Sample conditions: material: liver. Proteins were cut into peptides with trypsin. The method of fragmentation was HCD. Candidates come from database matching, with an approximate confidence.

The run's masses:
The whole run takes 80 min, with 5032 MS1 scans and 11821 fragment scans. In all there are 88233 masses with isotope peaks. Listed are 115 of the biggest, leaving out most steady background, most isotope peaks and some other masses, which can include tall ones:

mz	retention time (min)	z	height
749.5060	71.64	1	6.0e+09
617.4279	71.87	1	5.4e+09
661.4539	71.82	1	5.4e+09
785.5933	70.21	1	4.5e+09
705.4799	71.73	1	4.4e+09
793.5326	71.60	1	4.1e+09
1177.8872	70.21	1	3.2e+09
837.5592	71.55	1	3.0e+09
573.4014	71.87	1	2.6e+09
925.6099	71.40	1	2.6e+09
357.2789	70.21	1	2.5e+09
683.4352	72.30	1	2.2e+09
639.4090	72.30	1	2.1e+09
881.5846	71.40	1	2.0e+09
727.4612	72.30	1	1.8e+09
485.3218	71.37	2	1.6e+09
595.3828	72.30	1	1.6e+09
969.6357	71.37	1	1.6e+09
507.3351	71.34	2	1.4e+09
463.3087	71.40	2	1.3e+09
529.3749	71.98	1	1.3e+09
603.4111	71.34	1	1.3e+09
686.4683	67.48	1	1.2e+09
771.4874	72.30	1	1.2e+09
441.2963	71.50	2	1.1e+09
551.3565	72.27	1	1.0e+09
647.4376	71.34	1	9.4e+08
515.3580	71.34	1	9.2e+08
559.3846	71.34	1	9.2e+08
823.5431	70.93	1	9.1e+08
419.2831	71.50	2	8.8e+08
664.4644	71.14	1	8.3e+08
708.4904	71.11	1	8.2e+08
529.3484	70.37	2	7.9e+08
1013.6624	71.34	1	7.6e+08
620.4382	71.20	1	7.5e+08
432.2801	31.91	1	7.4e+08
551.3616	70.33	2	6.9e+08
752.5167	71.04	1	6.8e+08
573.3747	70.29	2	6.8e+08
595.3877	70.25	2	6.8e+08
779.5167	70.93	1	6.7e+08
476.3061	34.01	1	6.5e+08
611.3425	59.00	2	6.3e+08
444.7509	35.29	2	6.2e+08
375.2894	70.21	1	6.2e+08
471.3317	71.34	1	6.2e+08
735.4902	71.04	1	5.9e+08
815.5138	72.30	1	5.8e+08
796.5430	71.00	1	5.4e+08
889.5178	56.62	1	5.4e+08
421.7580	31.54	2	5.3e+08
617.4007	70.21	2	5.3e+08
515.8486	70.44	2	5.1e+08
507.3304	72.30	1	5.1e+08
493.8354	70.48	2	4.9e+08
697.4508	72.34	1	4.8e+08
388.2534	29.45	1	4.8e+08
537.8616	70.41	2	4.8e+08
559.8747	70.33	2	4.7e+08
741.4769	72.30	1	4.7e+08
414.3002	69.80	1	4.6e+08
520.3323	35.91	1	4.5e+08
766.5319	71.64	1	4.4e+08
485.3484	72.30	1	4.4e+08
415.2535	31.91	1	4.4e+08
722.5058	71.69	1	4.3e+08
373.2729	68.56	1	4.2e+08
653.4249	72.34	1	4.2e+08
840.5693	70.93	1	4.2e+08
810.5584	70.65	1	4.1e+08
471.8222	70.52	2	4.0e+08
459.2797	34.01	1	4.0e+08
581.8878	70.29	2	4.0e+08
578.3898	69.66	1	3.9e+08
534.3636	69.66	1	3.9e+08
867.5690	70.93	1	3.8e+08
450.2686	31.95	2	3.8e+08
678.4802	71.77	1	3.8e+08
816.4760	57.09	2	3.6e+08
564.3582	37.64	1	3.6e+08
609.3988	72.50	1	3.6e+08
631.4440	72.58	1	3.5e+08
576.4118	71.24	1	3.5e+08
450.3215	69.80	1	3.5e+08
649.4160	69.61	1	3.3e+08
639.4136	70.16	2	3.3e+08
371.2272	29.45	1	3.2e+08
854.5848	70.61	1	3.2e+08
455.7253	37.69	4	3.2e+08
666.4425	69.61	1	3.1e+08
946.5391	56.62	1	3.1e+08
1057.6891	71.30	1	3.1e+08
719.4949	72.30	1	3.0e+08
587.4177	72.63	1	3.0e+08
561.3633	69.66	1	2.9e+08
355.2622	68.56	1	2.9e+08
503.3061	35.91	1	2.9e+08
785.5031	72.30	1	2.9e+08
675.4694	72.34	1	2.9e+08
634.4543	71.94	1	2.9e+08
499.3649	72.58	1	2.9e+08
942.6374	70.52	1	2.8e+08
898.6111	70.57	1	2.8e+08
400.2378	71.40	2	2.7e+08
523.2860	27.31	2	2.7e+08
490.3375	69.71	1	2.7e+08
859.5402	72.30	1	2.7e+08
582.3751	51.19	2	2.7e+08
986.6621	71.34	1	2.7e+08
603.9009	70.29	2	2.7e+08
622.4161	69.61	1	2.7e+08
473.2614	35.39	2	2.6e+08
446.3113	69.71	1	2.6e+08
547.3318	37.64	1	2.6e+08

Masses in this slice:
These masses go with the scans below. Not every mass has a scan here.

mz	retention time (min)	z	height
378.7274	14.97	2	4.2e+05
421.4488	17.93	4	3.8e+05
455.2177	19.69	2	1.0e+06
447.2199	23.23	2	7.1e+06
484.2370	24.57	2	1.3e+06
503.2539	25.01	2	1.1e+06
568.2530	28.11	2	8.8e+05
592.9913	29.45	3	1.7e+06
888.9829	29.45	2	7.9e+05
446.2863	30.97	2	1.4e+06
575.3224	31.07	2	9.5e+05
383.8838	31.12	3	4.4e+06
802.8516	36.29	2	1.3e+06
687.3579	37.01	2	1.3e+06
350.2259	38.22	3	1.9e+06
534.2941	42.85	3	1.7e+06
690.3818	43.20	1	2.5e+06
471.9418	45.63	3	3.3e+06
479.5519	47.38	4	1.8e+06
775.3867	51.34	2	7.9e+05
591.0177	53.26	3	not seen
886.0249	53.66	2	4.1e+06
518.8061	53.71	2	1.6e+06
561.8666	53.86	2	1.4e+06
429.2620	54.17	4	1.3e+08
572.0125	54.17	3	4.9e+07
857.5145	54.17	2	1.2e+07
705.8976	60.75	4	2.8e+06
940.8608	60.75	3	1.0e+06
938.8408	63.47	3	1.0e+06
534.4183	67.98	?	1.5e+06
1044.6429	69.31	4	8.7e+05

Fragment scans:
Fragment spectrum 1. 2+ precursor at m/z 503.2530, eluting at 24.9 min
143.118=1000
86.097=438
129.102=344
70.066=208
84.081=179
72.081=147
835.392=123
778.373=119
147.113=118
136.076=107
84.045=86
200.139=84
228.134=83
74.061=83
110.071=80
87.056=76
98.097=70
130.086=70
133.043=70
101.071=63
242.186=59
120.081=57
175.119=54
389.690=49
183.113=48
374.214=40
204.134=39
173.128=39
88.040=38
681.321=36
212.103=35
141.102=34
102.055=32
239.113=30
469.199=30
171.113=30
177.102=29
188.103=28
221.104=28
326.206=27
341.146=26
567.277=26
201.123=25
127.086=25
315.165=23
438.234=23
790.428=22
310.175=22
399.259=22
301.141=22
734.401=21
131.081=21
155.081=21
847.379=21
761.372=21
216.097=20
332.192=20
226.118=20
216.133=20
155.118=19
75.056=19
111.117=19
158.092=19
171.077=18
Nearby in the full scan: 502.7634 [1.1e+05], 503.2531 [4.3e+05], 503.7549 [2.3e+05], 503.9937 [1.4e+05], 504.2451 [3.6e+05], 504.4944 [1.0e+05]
Proposed peptides:
  (cam)-LGPNEQYK (90%)
Marked peaks: 70.066 Imm-P, 84.045 Imm-E-18, 84.081 Imm-K-17, 86.097 Imm-L/I, 87.056 Imm-N, 101.071 Imm-Q, 102.055 Imm-E, 127.086 internal GP-28, 129.102 y1-18, 130.086 y1-17, 136.076 Imm-Y, 143.118 a1, 147.113 y1, 155.081 internal GP, 171.113 b1, 200.139 a2, 212.103 internal PN, 228.134 b2, 310.175 y2, 341.146 internal PNE, 389.690 y6(2+), 438.234 y3, 567.277 y4, 681.321 y5, 778.373 y6, 835.392 y7

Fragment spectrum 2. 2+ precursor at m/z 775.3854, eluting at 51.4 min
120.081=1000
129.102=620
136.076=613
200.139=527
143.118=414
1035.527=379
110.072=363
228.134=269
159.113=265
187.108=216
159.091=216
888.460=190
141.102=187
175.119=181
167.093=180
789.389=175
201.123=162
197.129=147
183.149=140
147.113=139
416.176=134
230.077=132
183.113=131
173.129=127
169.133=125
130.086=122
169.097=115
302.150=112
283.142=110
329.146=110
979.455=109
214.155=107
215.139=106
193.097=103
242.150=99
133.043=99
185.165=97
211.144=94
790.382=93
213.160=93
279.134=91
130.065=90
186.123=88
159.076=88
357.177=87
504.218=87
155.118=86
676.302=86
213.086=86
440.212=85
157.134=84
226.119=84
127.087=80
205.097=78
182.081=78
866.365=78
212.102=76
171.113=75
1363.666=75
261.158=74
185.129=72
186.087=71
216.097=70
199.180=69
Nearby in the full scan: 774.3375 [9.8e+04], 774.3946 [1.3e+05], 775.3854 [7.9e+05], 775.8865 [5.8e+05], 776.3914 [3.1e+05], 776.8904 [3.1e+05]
Proposed peptides:
  SVNDVFVIEEWGR (99%)
Marked peaks: 120.081 Imm-F, 159.091 Imm-W, 159.113 a2, 169.097 b2-18, 175.119 y1, 187.108 b2, 283.142 b3-18, 329.146 internal VND, 416.176 b4, 676.302 y5, 789.389 y6, 888.460 y7, 1035.527 y8, 1363.666 y11

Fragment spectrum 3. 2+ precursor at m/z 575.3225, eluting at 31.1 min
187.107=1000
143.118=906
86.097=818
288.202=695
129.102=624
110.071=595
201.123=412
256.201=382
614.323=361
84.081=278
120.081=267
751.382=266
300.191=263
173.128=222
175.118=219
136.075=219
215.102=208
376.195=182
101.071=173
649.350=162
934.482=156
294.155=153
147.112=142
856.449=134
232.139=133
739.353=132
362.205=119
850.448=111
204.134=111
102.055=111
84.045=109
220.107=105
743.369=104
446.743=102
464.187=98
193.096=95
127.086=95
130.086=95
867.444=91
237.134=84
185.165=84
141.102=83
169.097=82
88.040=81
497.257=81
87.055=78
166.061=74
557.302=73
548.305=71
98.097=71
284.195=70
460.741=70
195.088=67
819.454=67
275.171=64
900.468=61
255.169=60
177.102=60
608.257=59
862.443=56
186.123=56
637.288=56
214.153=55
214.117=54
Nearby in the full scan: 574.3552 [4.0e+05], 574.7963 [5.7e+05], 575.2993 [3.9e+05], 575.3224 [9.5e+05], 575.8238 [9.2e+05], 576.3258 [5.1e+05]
Proposed peptides:
  SLVVHGPGDIR (90%)
  SLVVHGPGDLR (10%)
Mass alone cannot separate the I and L versions.
Marked peaks (best match): 86.097 Imm-L/I, 88.040 Imm-D, 110.071 Imm-H, 173.128 a2, 175.118 y1, 201.123 b2, 288.202 y2, 294.155 internal VHG, 300.191 b3, 376.195 y7(2+), 557.302 y5, 614.323 y6, 751.382 y7, 850.448 y8, 862.443 b9

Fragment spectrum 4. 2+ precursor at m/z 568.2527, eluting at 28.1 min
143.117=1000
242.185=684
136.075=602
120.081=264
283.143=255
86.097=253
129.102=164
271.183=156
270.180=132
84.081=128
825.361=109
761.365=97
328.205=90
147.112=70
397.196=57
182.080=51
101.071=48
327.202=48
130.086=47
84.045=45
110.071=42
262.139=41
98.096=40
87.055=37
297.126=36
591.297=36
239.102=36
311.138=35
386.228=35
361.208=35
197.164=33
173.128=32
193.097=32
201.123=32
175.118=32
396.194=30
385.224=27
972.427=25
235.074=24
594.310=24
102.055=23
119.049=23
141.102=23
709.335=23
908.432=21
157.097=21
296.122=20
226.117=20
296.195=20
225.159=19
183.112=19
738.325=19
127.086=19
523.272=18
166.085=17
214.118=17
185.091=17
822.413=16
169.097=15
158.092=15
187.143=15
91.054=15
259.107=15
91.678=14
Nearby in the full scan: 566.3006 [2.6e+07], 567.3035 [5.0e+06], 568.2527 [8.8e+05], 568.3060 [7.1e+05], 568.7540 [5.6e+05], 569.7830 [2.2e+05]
Proposed peptides:
  YFSM(ox)TEVDK (99%)
Marked peaks: 84.045 Imm-E-18, 84.081 Imm-K-17, 102.055 Imm-E, 120.081 Imm-F, 129.102 y1-18, 130.086 y1-17, 136.075 Imm-Y, 147.112 y1, 262.139 y2, 283.143 a2, 311.138 b2, 361.208 y3, 591.297 y5, 738.325 y6, 761.365 y7-64, 825.361 y7, 908.432 y8-64, 972.427 y8

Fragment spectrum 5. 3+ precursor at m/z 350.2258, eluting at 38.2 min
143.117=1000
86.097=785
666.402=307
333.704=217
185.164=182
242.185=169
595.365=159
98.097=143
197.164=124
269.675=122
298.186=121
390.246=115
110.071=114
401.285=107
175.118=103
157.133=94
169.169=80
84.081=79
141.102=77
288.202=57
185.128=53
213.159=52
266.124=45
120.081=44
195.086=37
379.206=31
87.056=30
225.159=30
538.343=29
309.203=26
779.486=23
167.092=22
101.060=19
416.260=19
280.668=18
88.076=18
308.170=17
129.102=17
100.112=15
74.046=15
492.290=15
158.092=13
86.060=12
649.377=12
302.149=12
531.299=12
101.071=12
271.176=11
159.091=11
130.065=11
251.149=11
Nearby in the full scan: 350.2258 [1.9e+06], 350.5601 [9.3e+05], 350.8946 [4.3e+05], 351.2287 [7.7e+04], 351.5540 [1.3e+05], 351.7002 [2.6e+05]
Proposed peptides: no confident match

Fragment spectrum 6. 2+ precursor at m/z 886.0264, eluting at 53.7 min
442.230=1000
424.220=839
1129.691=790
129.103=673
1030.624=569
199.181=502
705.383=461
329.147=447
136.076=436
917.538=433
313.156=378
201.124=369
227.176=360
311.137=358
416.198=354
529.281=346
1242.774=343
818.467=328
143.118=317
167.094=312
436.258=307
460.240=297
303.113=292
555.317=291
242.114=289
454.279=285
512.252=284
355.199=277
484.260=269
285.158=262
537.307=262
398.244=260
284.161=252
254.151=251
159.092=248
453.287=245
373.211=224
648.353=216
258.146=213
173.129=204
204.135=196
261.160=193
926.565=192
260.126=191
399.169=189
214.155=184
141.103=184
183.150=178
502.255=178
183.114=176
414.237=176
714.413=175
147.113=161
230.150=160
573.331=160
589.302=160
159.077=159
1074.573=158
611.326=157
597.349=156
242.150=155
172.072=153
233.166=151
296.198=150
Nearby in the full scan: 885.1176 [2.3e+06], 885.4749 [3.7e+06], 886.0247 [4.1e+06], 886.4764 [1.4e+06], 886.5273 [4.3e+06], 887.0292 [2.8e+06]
Proposed peptides:
  LLGNMIVIVLGH(cam)HLGK (70%)
  none of these (30%)
Marked peaks: 129.103 y1-18, 147.113 y1, 199.181 a2, 204.135 y2, 227.176 b2, 285.158 internal LGN, 303.113 internal GNM, 398.244 b4, 416.198 internal LGNM, 454.279 y4, 502.255 internal LGH(cam)H, 512.252 b5-17, 529.281 b5, 705.383 y6, 818.467 y7, 917.538 y8, 1030.624 y9, 1129.691 y10, 1242.774 y11

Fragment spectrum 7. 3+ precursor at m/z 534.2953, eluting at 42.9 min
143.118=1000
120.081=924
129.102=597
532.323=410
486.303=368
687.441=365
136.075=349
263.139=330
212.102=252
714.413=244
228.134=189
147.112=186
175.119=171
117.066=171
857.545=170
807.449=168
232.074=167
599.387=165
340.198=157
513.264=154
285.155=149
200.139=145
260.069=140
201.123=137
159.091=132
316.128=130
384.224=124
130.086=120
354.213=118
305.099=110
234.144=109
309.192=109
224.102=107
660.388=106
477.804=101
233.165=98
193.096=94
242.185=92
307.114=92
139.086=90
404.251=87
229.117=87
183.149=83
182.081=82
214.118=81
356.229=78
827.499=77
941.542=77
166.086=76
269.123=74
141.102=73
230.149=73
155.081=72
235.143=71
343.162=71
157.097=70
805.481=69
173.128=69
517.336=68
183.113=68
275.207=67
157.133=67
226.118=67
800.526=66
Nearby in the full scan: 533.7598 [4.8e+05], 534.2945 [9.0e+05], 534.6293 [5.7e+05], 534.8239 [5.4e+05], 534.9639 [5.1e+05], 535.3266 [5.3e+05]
Proposed peptides:
  (cam)-LGGVEFNIDLPNKK (75%)
  none of these (25%)
Marked peaks: 120.081 Imm-F, 129.102 y1-18, 130.086 y1-17, 143.118 a1, 147.112 y1, 200.139 a2, 214.118 internal GGV, 228.134 b2, 235.143 y4-17(2+), 275.207 y2, 285.155 b3, 340.198 internal PNK, 343.162 internal NID, 356.229 a4, 384.224 b4, 486.303 y4, 513.264 b5, 599.387 y5, 714.413 y6, 827.499 y7, 941.542 y8

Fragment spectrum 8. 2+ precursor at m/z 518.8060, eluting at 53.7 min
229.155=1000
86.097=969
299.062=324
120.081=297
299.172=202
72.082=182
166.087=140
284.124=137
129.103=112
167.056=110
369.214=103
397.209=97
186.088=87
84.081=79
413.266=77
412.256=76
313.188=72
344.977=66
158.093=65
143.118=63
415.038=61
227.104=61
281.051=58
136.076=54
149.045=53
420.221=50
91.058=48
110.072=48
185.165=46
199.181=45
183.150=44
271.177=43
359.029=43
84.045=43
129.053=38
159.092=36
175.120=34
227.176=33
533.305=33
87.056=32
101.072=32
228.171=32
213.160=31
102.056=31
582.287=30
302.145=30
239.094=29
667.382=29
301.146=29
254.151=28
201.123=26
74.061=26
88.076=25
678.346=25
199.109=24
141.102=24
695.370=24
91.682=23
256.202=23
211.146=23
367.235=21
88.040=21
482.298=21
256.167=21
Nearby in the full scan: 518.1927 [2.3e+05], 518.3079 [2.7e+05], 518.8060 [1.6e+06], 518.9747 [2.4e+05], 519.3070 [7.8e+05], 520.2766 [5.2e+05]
Proposed peptides:
  NALLPEGIPL (98%)
Marked peaks: 84.045 Imm-E-18, 86.097 Imm-L/I, 87.056 a1, 102.056 Imm-E, 158.093 a2, 186.088 b2, 199.109 internal PE-28, 199.181 internal LL-28, 211.146 y2-18, 227.104 internal PE, 227.176 internal LL, 229.155 y2, 271.177 a3, 284.124 internal PEG, 299.172 b3, 397.209 internal LPEG, 412.256 b4, 667.382 a7, 678.346 b7-17, 695.370 b7

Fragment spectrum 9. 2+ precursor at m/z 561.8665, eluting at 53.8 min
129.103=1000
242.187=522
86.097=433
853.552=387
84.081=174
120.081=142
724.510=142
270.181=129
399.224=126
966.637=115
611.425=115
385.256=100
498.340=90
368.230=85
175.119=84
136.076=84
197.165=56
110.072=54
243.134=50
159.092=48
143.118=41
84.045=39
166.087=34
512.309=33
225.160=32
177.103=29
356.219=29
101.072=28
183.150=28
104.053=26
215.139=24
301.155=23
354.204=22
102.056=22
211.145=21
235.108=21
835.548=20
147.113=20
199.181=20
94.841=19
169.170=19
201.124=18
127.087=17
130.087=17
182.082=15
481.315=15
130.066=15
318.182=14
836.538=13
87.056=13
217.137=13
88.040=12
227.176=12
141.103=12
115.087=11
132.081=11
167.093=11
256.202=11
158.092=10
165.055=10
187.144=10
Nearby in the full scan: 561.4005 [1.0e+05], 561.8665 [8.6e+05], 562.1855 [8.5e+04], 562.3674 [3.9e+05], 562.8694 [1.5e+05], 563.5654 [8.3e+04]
Proposed peptides:
  (cam)-VLELLLPIR (85%)
  none of these (15%)
Marked peaks: 84.045 Imm-E-18, 86.097 Imm-L/I, 102.056 Imm-E, 129.103 a1, 158.092 y1-17, 175.119 y1, 183.150 internal LP-28, 199.181 internal LL-28, 211.145 internal LP, 215.139 internal LE-28, 227.176 internal LL, 242.187 a2, 243.134 internal LE, 270.181 b2, 356.219 internal LEL, 368.230 y3-17, 385.256 y3, 399.224 b3, 481.315 y4-17, 498.340 y4, 512.309 b4, 611.425 y5, 724.510 y6, 835.548 y7-18, 853.552 y7, 966.637 y8

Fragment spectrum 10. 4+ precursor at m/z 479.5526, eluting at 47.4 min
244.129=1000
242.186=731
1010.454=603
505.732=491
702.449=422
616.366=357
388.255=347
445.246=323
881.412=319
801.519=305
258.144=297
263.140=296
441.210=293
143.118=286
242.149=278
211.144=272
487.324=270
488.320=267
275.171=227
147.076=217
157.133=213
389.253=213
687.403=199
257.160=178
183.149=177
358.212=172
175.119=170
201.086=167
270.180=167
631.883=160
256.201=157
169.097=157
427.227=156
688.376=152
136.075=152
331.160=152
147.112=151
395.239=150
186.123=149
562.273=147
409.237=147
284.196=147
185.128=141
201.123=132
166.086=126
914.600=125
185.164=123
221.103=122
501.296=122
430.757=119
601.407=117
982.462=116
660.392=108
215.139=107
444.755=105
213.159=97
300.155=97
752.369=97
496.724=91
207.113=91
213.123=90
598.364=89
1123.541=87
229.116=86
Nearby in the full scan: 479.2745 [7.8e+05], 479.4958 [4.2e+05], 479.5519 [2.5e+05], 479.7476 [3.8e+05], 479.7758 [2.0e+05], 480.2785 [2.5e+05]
Proposed peptides:
  LAGLLKPGGH(cam)LVTLVTLR (55%)
  (cam)-LAGLLKPGGHLVTLVTLR (10%)
  LAGLLK(cam)PGGHLVTLVTLR (5%)
  none of these (30%)
The site of the modification is ambiguous.
Marked peaks (best match): 157.133 a2, 175.119 y1, 185.128 b2, 186.123 y3-18(2+), 242.149 b3, 389.253 y3, 488.320 y4, 501.296 b10(2+), 598.364 b12-18(2+), 601.407 y5, 660.392 y12(2+), 702.449 y6, 801.519 y7, 914.600 y8

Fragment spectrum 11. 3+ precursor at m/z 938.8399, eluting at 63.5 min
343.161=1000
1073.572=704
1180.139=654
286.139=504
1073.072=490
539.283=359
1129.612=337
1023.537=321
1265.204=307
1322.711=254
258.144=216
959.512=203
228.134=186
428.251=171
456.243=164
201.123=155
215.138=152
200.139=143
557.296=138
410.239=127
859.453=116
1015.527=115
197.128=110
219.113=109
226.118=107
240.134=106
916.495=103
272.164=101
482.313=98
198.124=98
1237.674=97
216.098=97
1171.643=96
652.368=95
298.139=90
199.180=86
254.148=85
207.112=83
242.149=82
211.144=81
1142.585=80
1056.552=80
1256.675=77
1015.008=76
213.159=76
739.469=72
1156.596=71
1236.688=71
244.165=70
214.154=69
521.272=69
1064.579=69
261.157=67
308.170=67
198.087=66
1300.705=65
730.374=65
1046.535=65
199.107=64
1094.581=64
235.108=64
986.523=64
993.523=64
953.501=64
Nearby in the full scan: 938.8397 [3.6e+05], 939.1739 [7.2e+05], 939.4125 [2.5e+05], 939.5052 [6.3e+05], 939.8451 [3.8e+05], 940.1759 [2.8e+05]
Proposed peptides:
  (cam)-IDGITIVQSLAIMEYLEETRPIPR (40%)
  none of these (60%)
Marked peaks: 197.128 internal IT-18, 198.087 internal QS-18, 200.139 internal VQ-28, 201.123 internal SL, 211.144 internal PI, 213.159 internal IV, 215.138 internal IT, 216.098 internal QS, 228.134 internal VQ, 258.144 a2, 286.139 b2, 343.161 b3, 428.251 a4, 456.243 b4, 482.313 y4, 539.283 b5-18, 557.296 b5, 652.368 b6-18, 739.469 y6, 859.453 y14(2+), 959.512 y16(2+), 1015.008 y17-17(2+), 1023.537 y17(2+), 1064.579 y18-17(2+), 1073.072 y18(2+), 1073.572 y18(2+) 13C, 1129.612 y19(2+), 1171.643 y20-17(2+), 1180.139 y20(2+), 1236.688 y21(2+), 1256.675 y10-17, 1265.204 y22(2+), 1322.711 y23(2+)

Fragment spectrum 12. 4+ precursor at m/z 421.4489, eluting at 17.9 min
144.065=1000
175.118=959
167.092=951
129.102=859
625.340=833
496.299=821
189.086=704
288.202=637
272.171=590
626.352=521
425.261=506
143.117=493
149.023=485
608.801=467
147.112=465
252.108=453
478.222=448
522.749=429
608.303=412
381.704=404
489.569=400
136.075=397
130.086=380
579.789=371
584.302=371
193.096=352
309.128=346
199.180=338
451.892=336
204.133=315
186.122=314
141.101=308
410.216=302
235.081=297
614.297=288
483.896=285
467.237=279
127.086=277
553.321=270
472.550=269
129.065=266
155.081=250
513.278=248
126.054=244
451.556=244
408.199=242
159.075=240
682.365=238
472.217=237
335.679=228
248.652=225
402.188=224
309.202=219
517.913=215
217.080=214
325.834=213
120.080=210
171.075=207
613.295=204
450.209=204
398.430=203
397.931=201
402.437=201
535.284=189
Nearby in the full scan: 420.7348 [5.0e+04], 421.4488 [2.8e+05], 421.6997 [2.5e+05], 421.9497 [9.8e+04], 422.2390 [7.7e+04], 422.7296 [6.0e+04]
Proposed peptides:
  DTNHGPQNH(cam)EAHLR (55%)
  (cam)-DTNHGPQNHEAHLR (10%)
  DTNHGPQNHE(cam)AHLR (5%)
  none of these (30%)
The site of the modification is ambiguous.
Marked peaks (best match): 175.118 y1, 189.086 a2, 217.080 b2, 248.652 y4(2+), 288.202 y2, 309.128 internal NHG, 410.216 y6(2+), 425.261 y3, 451.556 y11(3+), 451.892 y11(3+) 13C, 467.237 y7(2+), 489.569 y12(3+), 496.299 y4, 522.749 y8-17(2+), 579.789 y9(2+), 608.303 y10(2+), 608.801 y10(2+) 13C, 625.340 y5

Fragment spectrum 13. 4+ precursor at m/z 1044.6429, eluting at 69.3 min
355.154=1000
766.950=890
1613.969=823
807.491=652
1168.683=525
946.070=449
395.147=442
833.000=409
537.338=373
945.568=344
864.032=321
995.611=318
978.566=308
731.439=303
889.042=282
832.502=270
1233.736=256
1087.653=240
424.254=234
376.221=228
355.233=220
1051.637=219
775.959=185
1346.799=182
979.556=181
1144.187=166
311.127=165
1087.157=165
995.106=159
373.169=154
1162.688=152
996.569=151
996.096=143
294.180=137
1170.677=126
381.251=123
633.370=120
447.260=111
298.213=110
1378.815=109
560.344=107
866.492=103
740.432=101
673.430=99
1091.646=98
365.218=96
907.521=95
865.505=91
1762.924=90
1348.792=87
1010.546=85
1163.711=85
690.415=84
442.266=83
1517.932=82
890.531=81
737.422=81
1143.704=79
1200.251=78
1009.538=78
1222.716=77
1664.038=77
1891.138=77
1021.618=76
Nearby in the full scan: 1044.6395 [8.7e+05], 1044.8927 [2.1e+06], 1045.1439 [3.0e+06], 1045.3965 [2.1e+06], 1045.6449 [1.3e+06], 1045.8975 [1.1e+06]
Proposed peptides:
  (cam)-LAISIPNRVFPITALILLALVYLPGILAAILQLYRGTK (65%)
  none of these (35%)
Marked peaks: 298.213 internal ALI, 355.233 b3, 376.221 internal LVY, 381.251 internal LPGI, 424.254 b4-18, 442.266 b4, 447.260 internal ALVY, 537.338 b5-18, 633.370 b11(2+), 731.439 b13-18(2+), 737.422 y6, 740.432 b13(2+), 766.950 b14-18(2+), 775.959 b14(2+), 807.491 y15(2+), 832.502 b15(2+), 833.000 b15(2+) 13C, 864.032 y16(2+), 865.505 y7, 889.042 b16(2+), 945.568 b17(2+), 946.070 b17(2+) 13C, 978.566 y8, 995.106 y18(2+), 995.611 y18(2+) 13C, 1021.618 b9, 1051.637 y19(2+), 1087.157 y20(2+), 1087.653 y20(2+) 13C, 1091.646 y9, 1143.704 b21(2+), 1162.688 y10, 1168.683 b10, 1200.251 y22(2+), 1233.736 y11, 1346.799 y12, 1378.815 b12, 1613.969 y15

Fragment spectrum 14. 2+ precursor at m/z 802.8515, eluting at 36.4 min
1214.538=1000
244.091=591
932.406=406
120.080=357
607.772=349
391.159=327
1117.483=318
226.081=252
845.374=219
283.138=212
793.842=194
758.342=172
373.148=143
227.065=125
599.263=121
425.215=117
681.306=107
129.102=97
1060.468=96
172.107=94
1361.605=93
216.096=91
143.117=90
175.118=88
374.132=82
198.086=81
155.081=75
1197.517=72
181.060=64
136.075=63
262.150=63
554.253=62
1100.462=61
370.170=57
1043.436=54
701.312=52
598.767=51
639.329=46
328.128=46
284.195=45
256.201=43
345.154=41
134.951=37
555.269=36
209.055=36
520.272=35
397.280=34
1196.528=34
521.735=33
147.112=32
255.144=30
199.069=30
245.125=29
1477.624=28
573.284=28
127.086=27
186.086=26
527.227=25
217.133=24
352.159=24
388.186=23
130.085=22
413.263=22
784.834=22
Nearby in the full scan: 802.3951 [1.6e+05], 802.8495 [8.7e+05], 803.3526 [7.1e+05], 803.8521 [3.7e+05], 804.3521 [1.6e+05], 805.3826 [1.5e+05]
Proposed peptides:
  QDFPGQSSGFEYSR (99%)
Marked peaks: 120.080 Imm-F, 127.086 internal PG-28, 136.075 Imm-Y, 155.081 internal PG, 175.118 y1, 186.086 internal GQ, 216.096 a2, 226.081 b2-18, 227.065 b2-17, 244.091 b2, 245.125 y2-17, 262.150 y2, 283.138 internal PGQ, 370.170 internal PGQS, 373.148 b3-18, 374.132 b3-17, 391.159 b3, 425.215 y3, 521.735 y9-18(2+), 527.227 b5-18, 554.253 y4, 598.767 y11-18(2+), 599.263 y11-17(2+), 607.772 y11(2+), 681.306 y12(2+), 758.342 y6, 793.842 prec-18(2+), 845.374 y7, 932.406 y8, 1043.436 y9-17, 1060.468 y9, 1100.462 y10-17, 1117.483 y10, 1196.528 y11-18, 1197.517 y11-17, 1214.538 y11, 1361.605 y12

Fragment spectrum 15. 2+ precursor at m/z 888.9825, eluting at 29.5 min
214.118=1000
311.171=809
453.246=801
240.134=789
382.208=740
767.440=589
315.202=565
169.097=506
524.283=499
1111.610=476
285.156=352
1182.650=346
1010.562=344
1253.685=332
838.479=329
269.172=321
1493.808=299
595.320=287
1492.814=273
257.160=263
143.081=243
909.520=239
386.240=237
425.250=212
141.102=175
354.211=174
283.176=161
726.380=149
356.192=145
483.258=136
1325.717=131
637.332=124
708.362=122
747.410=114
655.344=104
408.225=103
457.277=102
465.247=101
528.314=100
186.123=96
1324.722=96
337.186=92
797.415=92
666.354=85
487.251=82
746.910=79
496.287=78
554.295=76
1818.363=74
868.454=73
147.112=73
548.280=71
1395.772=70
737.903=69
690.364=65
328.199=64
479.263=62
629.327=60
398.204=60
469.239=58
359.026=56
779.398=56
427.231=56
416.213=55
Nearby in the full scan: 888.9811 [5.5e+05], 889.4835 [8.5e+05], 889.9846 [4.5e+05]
Proposed peptides:
  AAAAPAAAATTAAPAAAAAPAK (99%)
Marked peaks: 141.102 internal AP-28, 143.081 b2, 147.112 y1, 169.097 internal AP, 186.123 a3, 214.118 b3, 240.134 internal AAP, 257.160 a4, 285.156 b4, 311.171 internal AAAP, 315.202 y3, 354.211 a5, 382.208 b5, 386.240 y4, 425.250 a6, 453.246 b6, 457.277 y5, 483.258 internal PAAAAT, 496.287 a7, 524.283 b7, 528.314 y6, 595.320 b8, 666.354 b9, 737.903 y18-18(2+), 746.910 y18(2+), 747.410 y18(2+) 13C, 767.440 y9, 838.479 y10, 868.454 b11, 909.520 y11, 1010.562 y12, 1111.610 y13, 1182.650 y14, 1253.685 y15, 1324.722 y16, 1325.717 y16 13C, 1492.814 y18, 1493.808 y18 13C

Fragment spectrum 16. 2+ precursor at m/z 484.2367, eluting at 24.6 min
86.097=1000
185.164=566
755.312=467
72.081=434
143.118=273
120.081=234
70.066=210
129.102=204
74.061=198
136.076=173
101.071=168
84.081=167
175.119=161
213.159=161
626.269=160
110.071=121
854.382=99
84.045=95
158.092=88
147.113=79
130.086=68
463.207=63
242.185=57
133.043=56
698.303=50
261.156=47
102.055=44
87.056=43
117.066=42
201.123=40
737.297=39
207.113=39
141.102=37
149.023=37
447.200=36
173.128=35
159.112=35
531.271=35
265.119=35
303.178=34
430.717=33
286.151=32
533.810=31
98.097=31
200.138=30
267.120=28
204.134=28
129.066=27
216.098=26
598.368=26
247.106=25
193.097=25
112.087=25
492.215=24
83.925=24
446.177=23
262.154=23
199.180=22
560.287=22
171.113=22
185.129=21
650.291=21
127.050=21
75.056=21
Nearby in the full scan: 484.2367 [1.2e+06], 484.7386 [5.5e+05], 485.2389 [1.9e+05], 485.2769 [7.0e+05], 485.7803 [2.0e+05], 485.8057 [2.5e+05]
Proposed peptides:
  LVEYC(cam)QR (99%)
Marked peaks: 72.081 Imm-V, 84.045 Imm-E-18, 86.097 Imm-L/I, 101.071 Imm-Q, 102.055 Imm-E, 112.087 Imm-R-17, 133.043 Imm-C(cam), 136.076 Imm-Y, 158.092 y1-17, 175.119 y1, 185.164 a2, 213.159 b2, 286.151 y2-17, 303.178 y2, 446.177 y3-17, 463.207 y3, 626.269 y4, 737.297 y5-18, 755.312 y5, 854.382 y6

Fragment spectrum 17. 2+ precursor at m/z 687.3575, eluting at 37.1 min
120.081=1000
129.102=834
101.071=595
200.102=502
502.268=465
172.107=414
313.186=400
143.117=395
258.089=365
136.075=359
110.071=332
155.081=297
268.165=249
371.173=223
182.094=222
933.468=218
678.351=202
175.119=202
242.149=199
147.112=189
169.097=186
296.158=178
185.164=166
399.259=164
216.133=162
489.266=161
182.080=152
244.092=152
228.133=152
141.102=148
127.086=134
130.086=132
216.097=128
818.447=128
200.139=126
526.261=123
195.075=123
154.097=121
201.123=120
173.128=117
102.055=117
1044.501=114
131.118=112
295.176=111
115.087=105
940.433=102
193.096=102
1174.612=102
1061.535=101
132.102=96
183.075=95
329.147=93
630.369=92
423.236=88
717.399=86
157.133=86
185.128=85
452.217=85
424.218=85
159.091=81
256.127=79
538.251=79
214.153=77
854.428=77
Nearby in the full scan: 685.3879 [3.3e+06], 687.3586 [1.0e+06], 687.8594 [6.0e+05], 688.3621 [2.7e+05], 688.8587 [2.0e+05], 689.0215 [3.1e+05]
Proposed peptides:
  QALQDTSKPC(cam)LL (99%)
Marked peaks: 101.071 a1, 132.102 y1, 172.107 a2, 182.094 b2-18, 183.075 b2-17, 200.102 b2, 295.176 b3-18, 296.158 b3-17, 313.186 b3, 371.173 internal PC(cam)L, 423.236 b4-18, 424.218 b4-17, 502.268 y4, 630.369 y5, 678.351 prec-18(2+), 717.399 y6, 818.447 y7, 854.428 b8-18, 933.468 y8, 1044.501 y9-17, 1061.535 y9, 1174.612 y10

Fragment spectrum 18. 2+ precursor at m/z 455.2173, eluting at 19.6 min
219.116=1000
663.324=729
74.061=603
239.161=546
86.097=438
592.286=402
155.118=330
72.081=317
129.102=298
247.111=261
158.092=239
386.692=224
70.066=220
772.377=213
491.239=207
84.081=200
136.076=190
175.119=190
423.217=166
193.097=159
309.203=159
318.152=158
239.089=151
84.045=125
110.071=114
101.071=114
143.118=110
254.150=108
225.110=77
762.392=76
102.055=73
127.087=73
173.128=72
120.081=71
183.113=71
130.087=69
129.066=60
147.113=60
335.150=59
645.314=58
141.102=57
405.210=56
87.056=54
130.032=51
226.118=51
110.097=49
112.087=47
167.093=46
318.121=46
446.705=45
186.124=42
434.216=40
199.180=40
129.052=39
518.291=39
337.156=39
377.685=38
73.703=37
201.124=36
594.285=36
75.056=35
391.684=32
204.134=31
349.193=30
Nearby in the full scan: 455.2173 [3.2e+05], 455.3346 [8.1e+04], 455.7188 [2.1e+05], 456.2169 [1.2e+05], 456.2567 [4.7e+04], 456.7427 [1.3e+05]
Proposed peptides:
  M(ox)VATGVC(cam)R (99%)
Marked peaks: 72.081 Imm-V, 74.061 Imm-T, 112.087 Imm-R-17, 158.092 y1-17, 175.119 y1, 183.113 b2-64, 219.116 a2, 247.111 b2, 254.150 b3-64, 318.121 y2-17, 318.152 b3, 335.150 y2, 423.217 prec-64(2+), 434.216 y3, 446.705 prec-17(2+), 491.239 y4, 592.286 y5, 645.314 y6-18, 663.324 y6, 762.392 y7

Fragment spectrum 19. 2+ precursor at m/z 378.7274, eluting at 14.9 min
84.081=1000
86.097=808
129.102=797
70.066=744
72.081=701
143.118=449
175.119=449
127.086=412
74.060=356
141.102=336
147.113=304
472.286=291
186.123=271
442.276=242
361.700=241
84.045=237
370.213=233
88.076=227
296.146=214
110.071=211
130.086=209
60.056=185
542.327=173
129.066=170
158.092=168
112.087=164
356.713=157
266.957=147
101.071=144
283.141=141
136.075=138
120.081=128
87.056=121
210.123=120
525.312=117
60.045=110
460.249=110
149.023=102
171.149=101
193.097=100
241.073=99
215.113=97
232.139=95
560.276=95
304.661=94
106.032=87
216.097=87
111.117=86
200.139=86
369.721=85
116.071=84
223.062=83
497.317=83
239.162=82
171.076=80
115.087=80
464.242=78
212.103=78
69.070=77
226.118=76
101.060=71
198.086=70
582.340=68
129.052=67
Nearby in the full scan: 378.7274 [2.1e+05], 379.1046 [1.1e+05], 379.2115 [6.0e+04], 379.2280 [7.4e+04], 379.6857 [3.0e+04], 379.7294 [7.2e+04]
Proposed peptides: not identified

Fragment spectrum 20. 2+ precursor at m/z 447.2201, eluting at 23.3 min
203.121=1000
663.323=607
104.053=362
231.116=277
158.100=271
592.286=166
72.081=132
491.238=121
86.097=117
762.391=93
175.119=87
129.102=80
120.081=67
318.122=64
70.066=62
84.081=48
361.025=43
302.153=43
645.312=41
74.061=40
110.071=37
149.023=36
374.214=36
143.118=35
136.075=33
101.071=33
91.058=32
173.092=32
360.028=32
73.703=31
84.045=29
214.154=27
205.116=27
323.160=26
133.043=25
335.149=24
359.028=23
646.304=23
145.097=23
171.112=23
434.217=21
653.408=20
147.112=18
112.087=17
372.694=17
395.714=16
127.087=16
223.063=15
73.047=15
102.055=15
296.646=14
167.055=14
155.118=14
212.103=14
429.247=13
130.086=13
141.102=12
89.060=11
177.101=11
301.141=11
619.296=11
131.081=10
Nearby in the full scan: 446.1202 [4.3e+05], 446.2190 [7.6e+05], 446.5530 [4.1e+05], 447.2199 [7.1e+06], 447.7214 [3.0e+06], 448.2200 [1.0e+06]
Against scan 18, the neutral mass is about 15.99 Da lighter. The peaks in common include that scan's y1, y2, y3, y4, y5, y6 and y7. Shifted by that mass: that scan's b2 to 231.116, b3 to 302.153.
Proposed peptides:
  MVATGVC(cam)R (99%)
Marked peaks: 72.081 Imm-V, 74.061 Imm-T, 104.053 Imm-M, 112.087 Imm-R-17, 133.043 Imm-C(cam), 143.118 internal VA-28, 145.097 internal AT-28, 171.112 internal VA, 173.092 internal AT, 175.119 y1, 203.121 a2, 231.116 b2, 296.646 y5(2+), 302.153 b3, 318.122 y2-17, 323.160 y6-18(2+), 335.149 y2, 372.694 y7-18(2+), 434.217 y3, 491.238 y4, 592.286 y5, 645.312 y6-18, 663.323 y6, 762.391 y7

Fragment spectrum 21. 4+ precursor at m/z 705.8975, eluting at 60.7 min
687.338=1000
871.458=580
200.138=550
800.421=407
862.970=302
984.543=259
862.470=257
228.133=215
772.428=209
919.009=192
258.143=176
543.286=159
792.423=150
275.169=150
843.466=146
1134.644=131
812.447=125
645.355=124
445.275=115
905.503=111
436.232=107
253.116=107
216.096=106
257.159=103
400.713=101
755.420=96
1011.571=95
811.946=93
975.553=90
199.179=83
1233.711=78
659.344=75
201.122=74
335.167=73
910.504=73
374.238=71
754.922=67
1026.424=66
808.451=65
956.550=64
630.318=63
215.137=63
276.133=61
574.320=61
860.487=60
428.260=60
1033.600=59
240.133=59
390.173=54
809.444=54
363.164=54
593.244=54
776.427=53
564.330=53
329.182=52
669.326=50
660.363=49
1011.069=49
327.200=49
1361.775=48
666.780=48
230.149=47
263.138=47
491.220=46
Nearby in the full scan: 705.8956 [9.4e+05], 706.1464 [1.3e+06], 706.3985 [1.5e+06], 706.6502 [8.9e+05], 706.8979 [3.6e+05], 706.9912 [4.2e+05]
Proposed peptides:
  RTAVDSGIALLTNFQVTKLFAEAVQK (99%)
Marked peaks: 200.138 internal QV-28, 201.122 internal VT, 215.137 internal LT, 216.096 internal TN, 228.133 internal QV, 230.149 internal TK, 257.159 y2-18, 258.143 y2-17, 263.138 b5-18(2+), 275.169 y2, 276.133 internal FQ, 329.182 internal LTN, 335.167 b7-18(2+), 363.164 internal TNF, 374.238 y3, 390.173 internal NFQ, 400.713 b8(2+), 428.260 b4, 436.232 b9(2+), 445.275 y4, 491.220 internal TNFQ, 543.286 b5, 574.320 y5, 630.318 b6, 645.355 y6, 659.344 a7, 669.326 b7-18, 687.338 b7, 754.922 y13(2+), 755.420 y13(2+) 13C, 772.428 a8, 792.423 y7, 800.421 b8, 811.946 y14(2+), 812.447 y14(2+) 13C, 843.466 a9, 862.470 y15(2+), 862.970 y15(2+) 13C, 871.458 b9, 905.503 y8, 910.504 y16-17(2+), 919.009 y16(2+), 956.550 a10, 975.553 y17(2+), 984.543 b10, 1011.069 y18(2+), 1011.571 y18(2+) 13C, 1033.600 y9, 1134.644 y10, 1233.711 y11, 1361.775 y12

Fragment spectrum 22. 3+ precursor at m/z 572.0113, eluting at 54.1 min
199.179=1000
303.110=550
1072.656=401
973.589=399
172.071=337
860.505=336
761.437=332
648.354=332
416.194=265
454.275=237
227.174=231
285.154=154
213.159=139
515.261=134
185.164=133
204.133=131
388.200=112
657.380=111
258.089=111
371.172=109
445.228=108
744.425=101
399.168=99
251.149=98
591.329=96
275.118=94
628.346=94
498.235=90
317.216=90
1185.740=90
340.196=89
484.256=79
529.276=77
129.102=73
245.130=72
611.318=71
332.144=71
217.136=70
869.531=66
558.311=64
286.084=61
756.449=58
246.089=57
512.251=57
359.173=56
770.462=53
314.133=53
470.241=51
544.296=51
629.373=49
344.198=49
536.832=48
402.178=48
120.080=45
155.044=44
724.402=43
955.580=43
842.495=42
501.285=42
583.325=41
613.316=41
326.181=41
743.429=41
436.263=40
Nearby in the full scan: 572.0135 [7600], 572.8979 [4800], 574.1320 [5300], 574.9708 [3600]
Proposed peptides:
  LLGNMIVIVLGHHLGK (99%)
Marked peaks: 129.102 y1-18, 172.071 internal GN, 185.164 internal IV-28, 199.179 a2, 204.133 y2, 213.159 internal IV, 217.136 internal MI-28, 227.174 b2, 245.130 internal MI, 246.089 internal NM, 251.149 internal HL, 285.154 internal LGN, 303.110 internal GNM, 317.216 y3, 332.144 internal GHH, 344.198 internal MIV, 359.173 internal NMI, 416.194 internal LGNM, 436.263 y4-18, 445.228 internal LGHH, 454.275 y4, 501.285 a5, 512.251 b5-17, 529.276 b5, 536.832 y10(2+), 591.329 y5, 648.354 y6, 724.402 b7-17, 744.425 y14(2+), 761.437 y7, 860.505 y8, 973.589 y9, 1072.656 y10, 1185.740 y11

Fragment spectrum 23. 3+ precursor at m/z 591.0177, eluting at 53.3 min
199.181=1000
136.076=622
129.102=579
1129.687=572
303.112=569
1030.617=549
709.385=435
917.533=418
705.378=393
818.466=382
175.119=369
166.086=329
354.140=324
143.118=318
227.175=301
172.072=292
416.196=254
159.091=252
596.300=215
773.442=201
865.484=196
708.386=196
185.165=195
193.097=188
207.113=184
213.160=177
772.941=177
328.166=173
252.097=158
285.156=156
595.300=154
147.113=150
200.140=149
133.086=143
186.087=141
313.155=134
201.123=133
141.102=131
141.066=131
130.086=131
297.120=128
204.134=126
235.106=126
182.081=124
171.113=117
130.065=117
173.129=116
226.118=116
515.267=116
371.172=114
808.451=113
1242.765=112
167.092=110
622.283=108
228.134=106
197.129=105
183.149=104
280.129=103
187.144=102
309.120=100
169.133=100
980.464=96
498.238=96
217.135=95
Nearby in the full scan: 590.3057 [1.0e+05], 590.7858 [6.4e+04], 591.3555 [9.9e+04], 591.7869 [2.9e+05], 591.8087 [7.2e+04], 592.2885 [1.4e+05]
Proposed peptides:
  LLGNMIVIVLGH(cam)HLGK (35%)
  LLGNMIVIVLGHH(cam)LGK (35%)
  none of these (30%)
The site of the modification is ambiguous.
Marked peaks (best match): 129.102 y1-18, 130.086 y1-17, 147.113 y1, 199.181 a2, 204.134 y2, 227.175 b2, 285.156 internal LGN, 303.112 internal GNM, 416.196 internal LGNM, 705.378 y6, 772.941 y14(2+), 773.442 y14(2+) 13C, 818.466 y7, 917.533 y8, 1030.617 y9, 1129.687 y10, 1242.765 y11

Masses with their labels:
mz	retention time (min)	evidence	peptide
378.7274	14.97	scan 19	unlabelled
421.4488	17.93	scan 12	DTNHGPQNH(cam)EAHLR (uncertain)
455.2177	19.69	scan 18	M(ox)VATGVC(cam)R
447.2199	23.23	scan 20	MVATGVC(cam)R
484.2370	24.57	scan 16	LVEYC(cam)QR
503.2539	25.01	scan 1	(cam)-LGPNEQYK
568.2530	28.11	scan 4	YFSM(ox)TEVDK
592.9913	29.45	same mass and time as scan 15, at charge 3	AAAAPAAAATTAAPAAAAAPAK
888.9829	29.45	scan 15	AAAAPAAAATTAAPAAAAAPAK
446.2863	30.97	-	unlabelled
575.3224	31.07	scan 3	SLVVHGPGDIR
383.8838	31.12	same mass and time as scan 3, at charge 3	SLVVHGPGDIR
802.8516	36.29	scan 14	QDFPGQSSGFEYSR
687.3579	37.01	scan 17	QALQDTSKPC(cam)LL
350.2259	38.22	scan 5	unlabelled
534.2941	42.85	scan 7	(cam)-LGGVEFNIDLPNKK (uncertain)
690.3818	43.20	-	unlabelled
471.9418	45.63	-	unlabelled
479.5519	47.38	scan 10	LAGLLKPGGH(cam)LVTLVTLR (uncertain)
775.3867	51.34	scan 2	SVNDVFVIEEWGR
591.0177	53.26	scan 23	LLGNMIVIVLGH(cam)HLGK (only a guess)
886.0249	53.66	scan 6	LLGNMIVIVLGH(cam)HLGK (uncertain)
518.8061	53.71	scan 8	NALLPEGIPL
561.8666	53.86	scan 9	(cam)-VLELLLPIR
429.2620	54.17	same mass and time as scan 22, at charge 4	LLGNMIVIVLGHHLGK
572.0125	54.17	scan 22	LLGNMIVIVLGHHLGK
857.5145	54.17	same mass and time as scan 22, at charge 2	LLGNMIVIVLGHHLGK
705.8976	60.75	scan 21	RTAVDSGIALLTNFQVTKLFAEAVQK
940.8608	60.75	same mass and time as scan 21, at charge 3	RTAVDSGIALLTNFQVTKLFAEAVQK
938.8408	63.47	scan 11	(cam)-IDGITIVQSLAIMEYLEETRPIPR (only a guess)
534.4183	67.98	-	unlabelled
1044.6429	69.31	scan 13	(cam)-LAISIPNRVFPITALILLALVYLPGILAAILQLYRGTK (uncertain)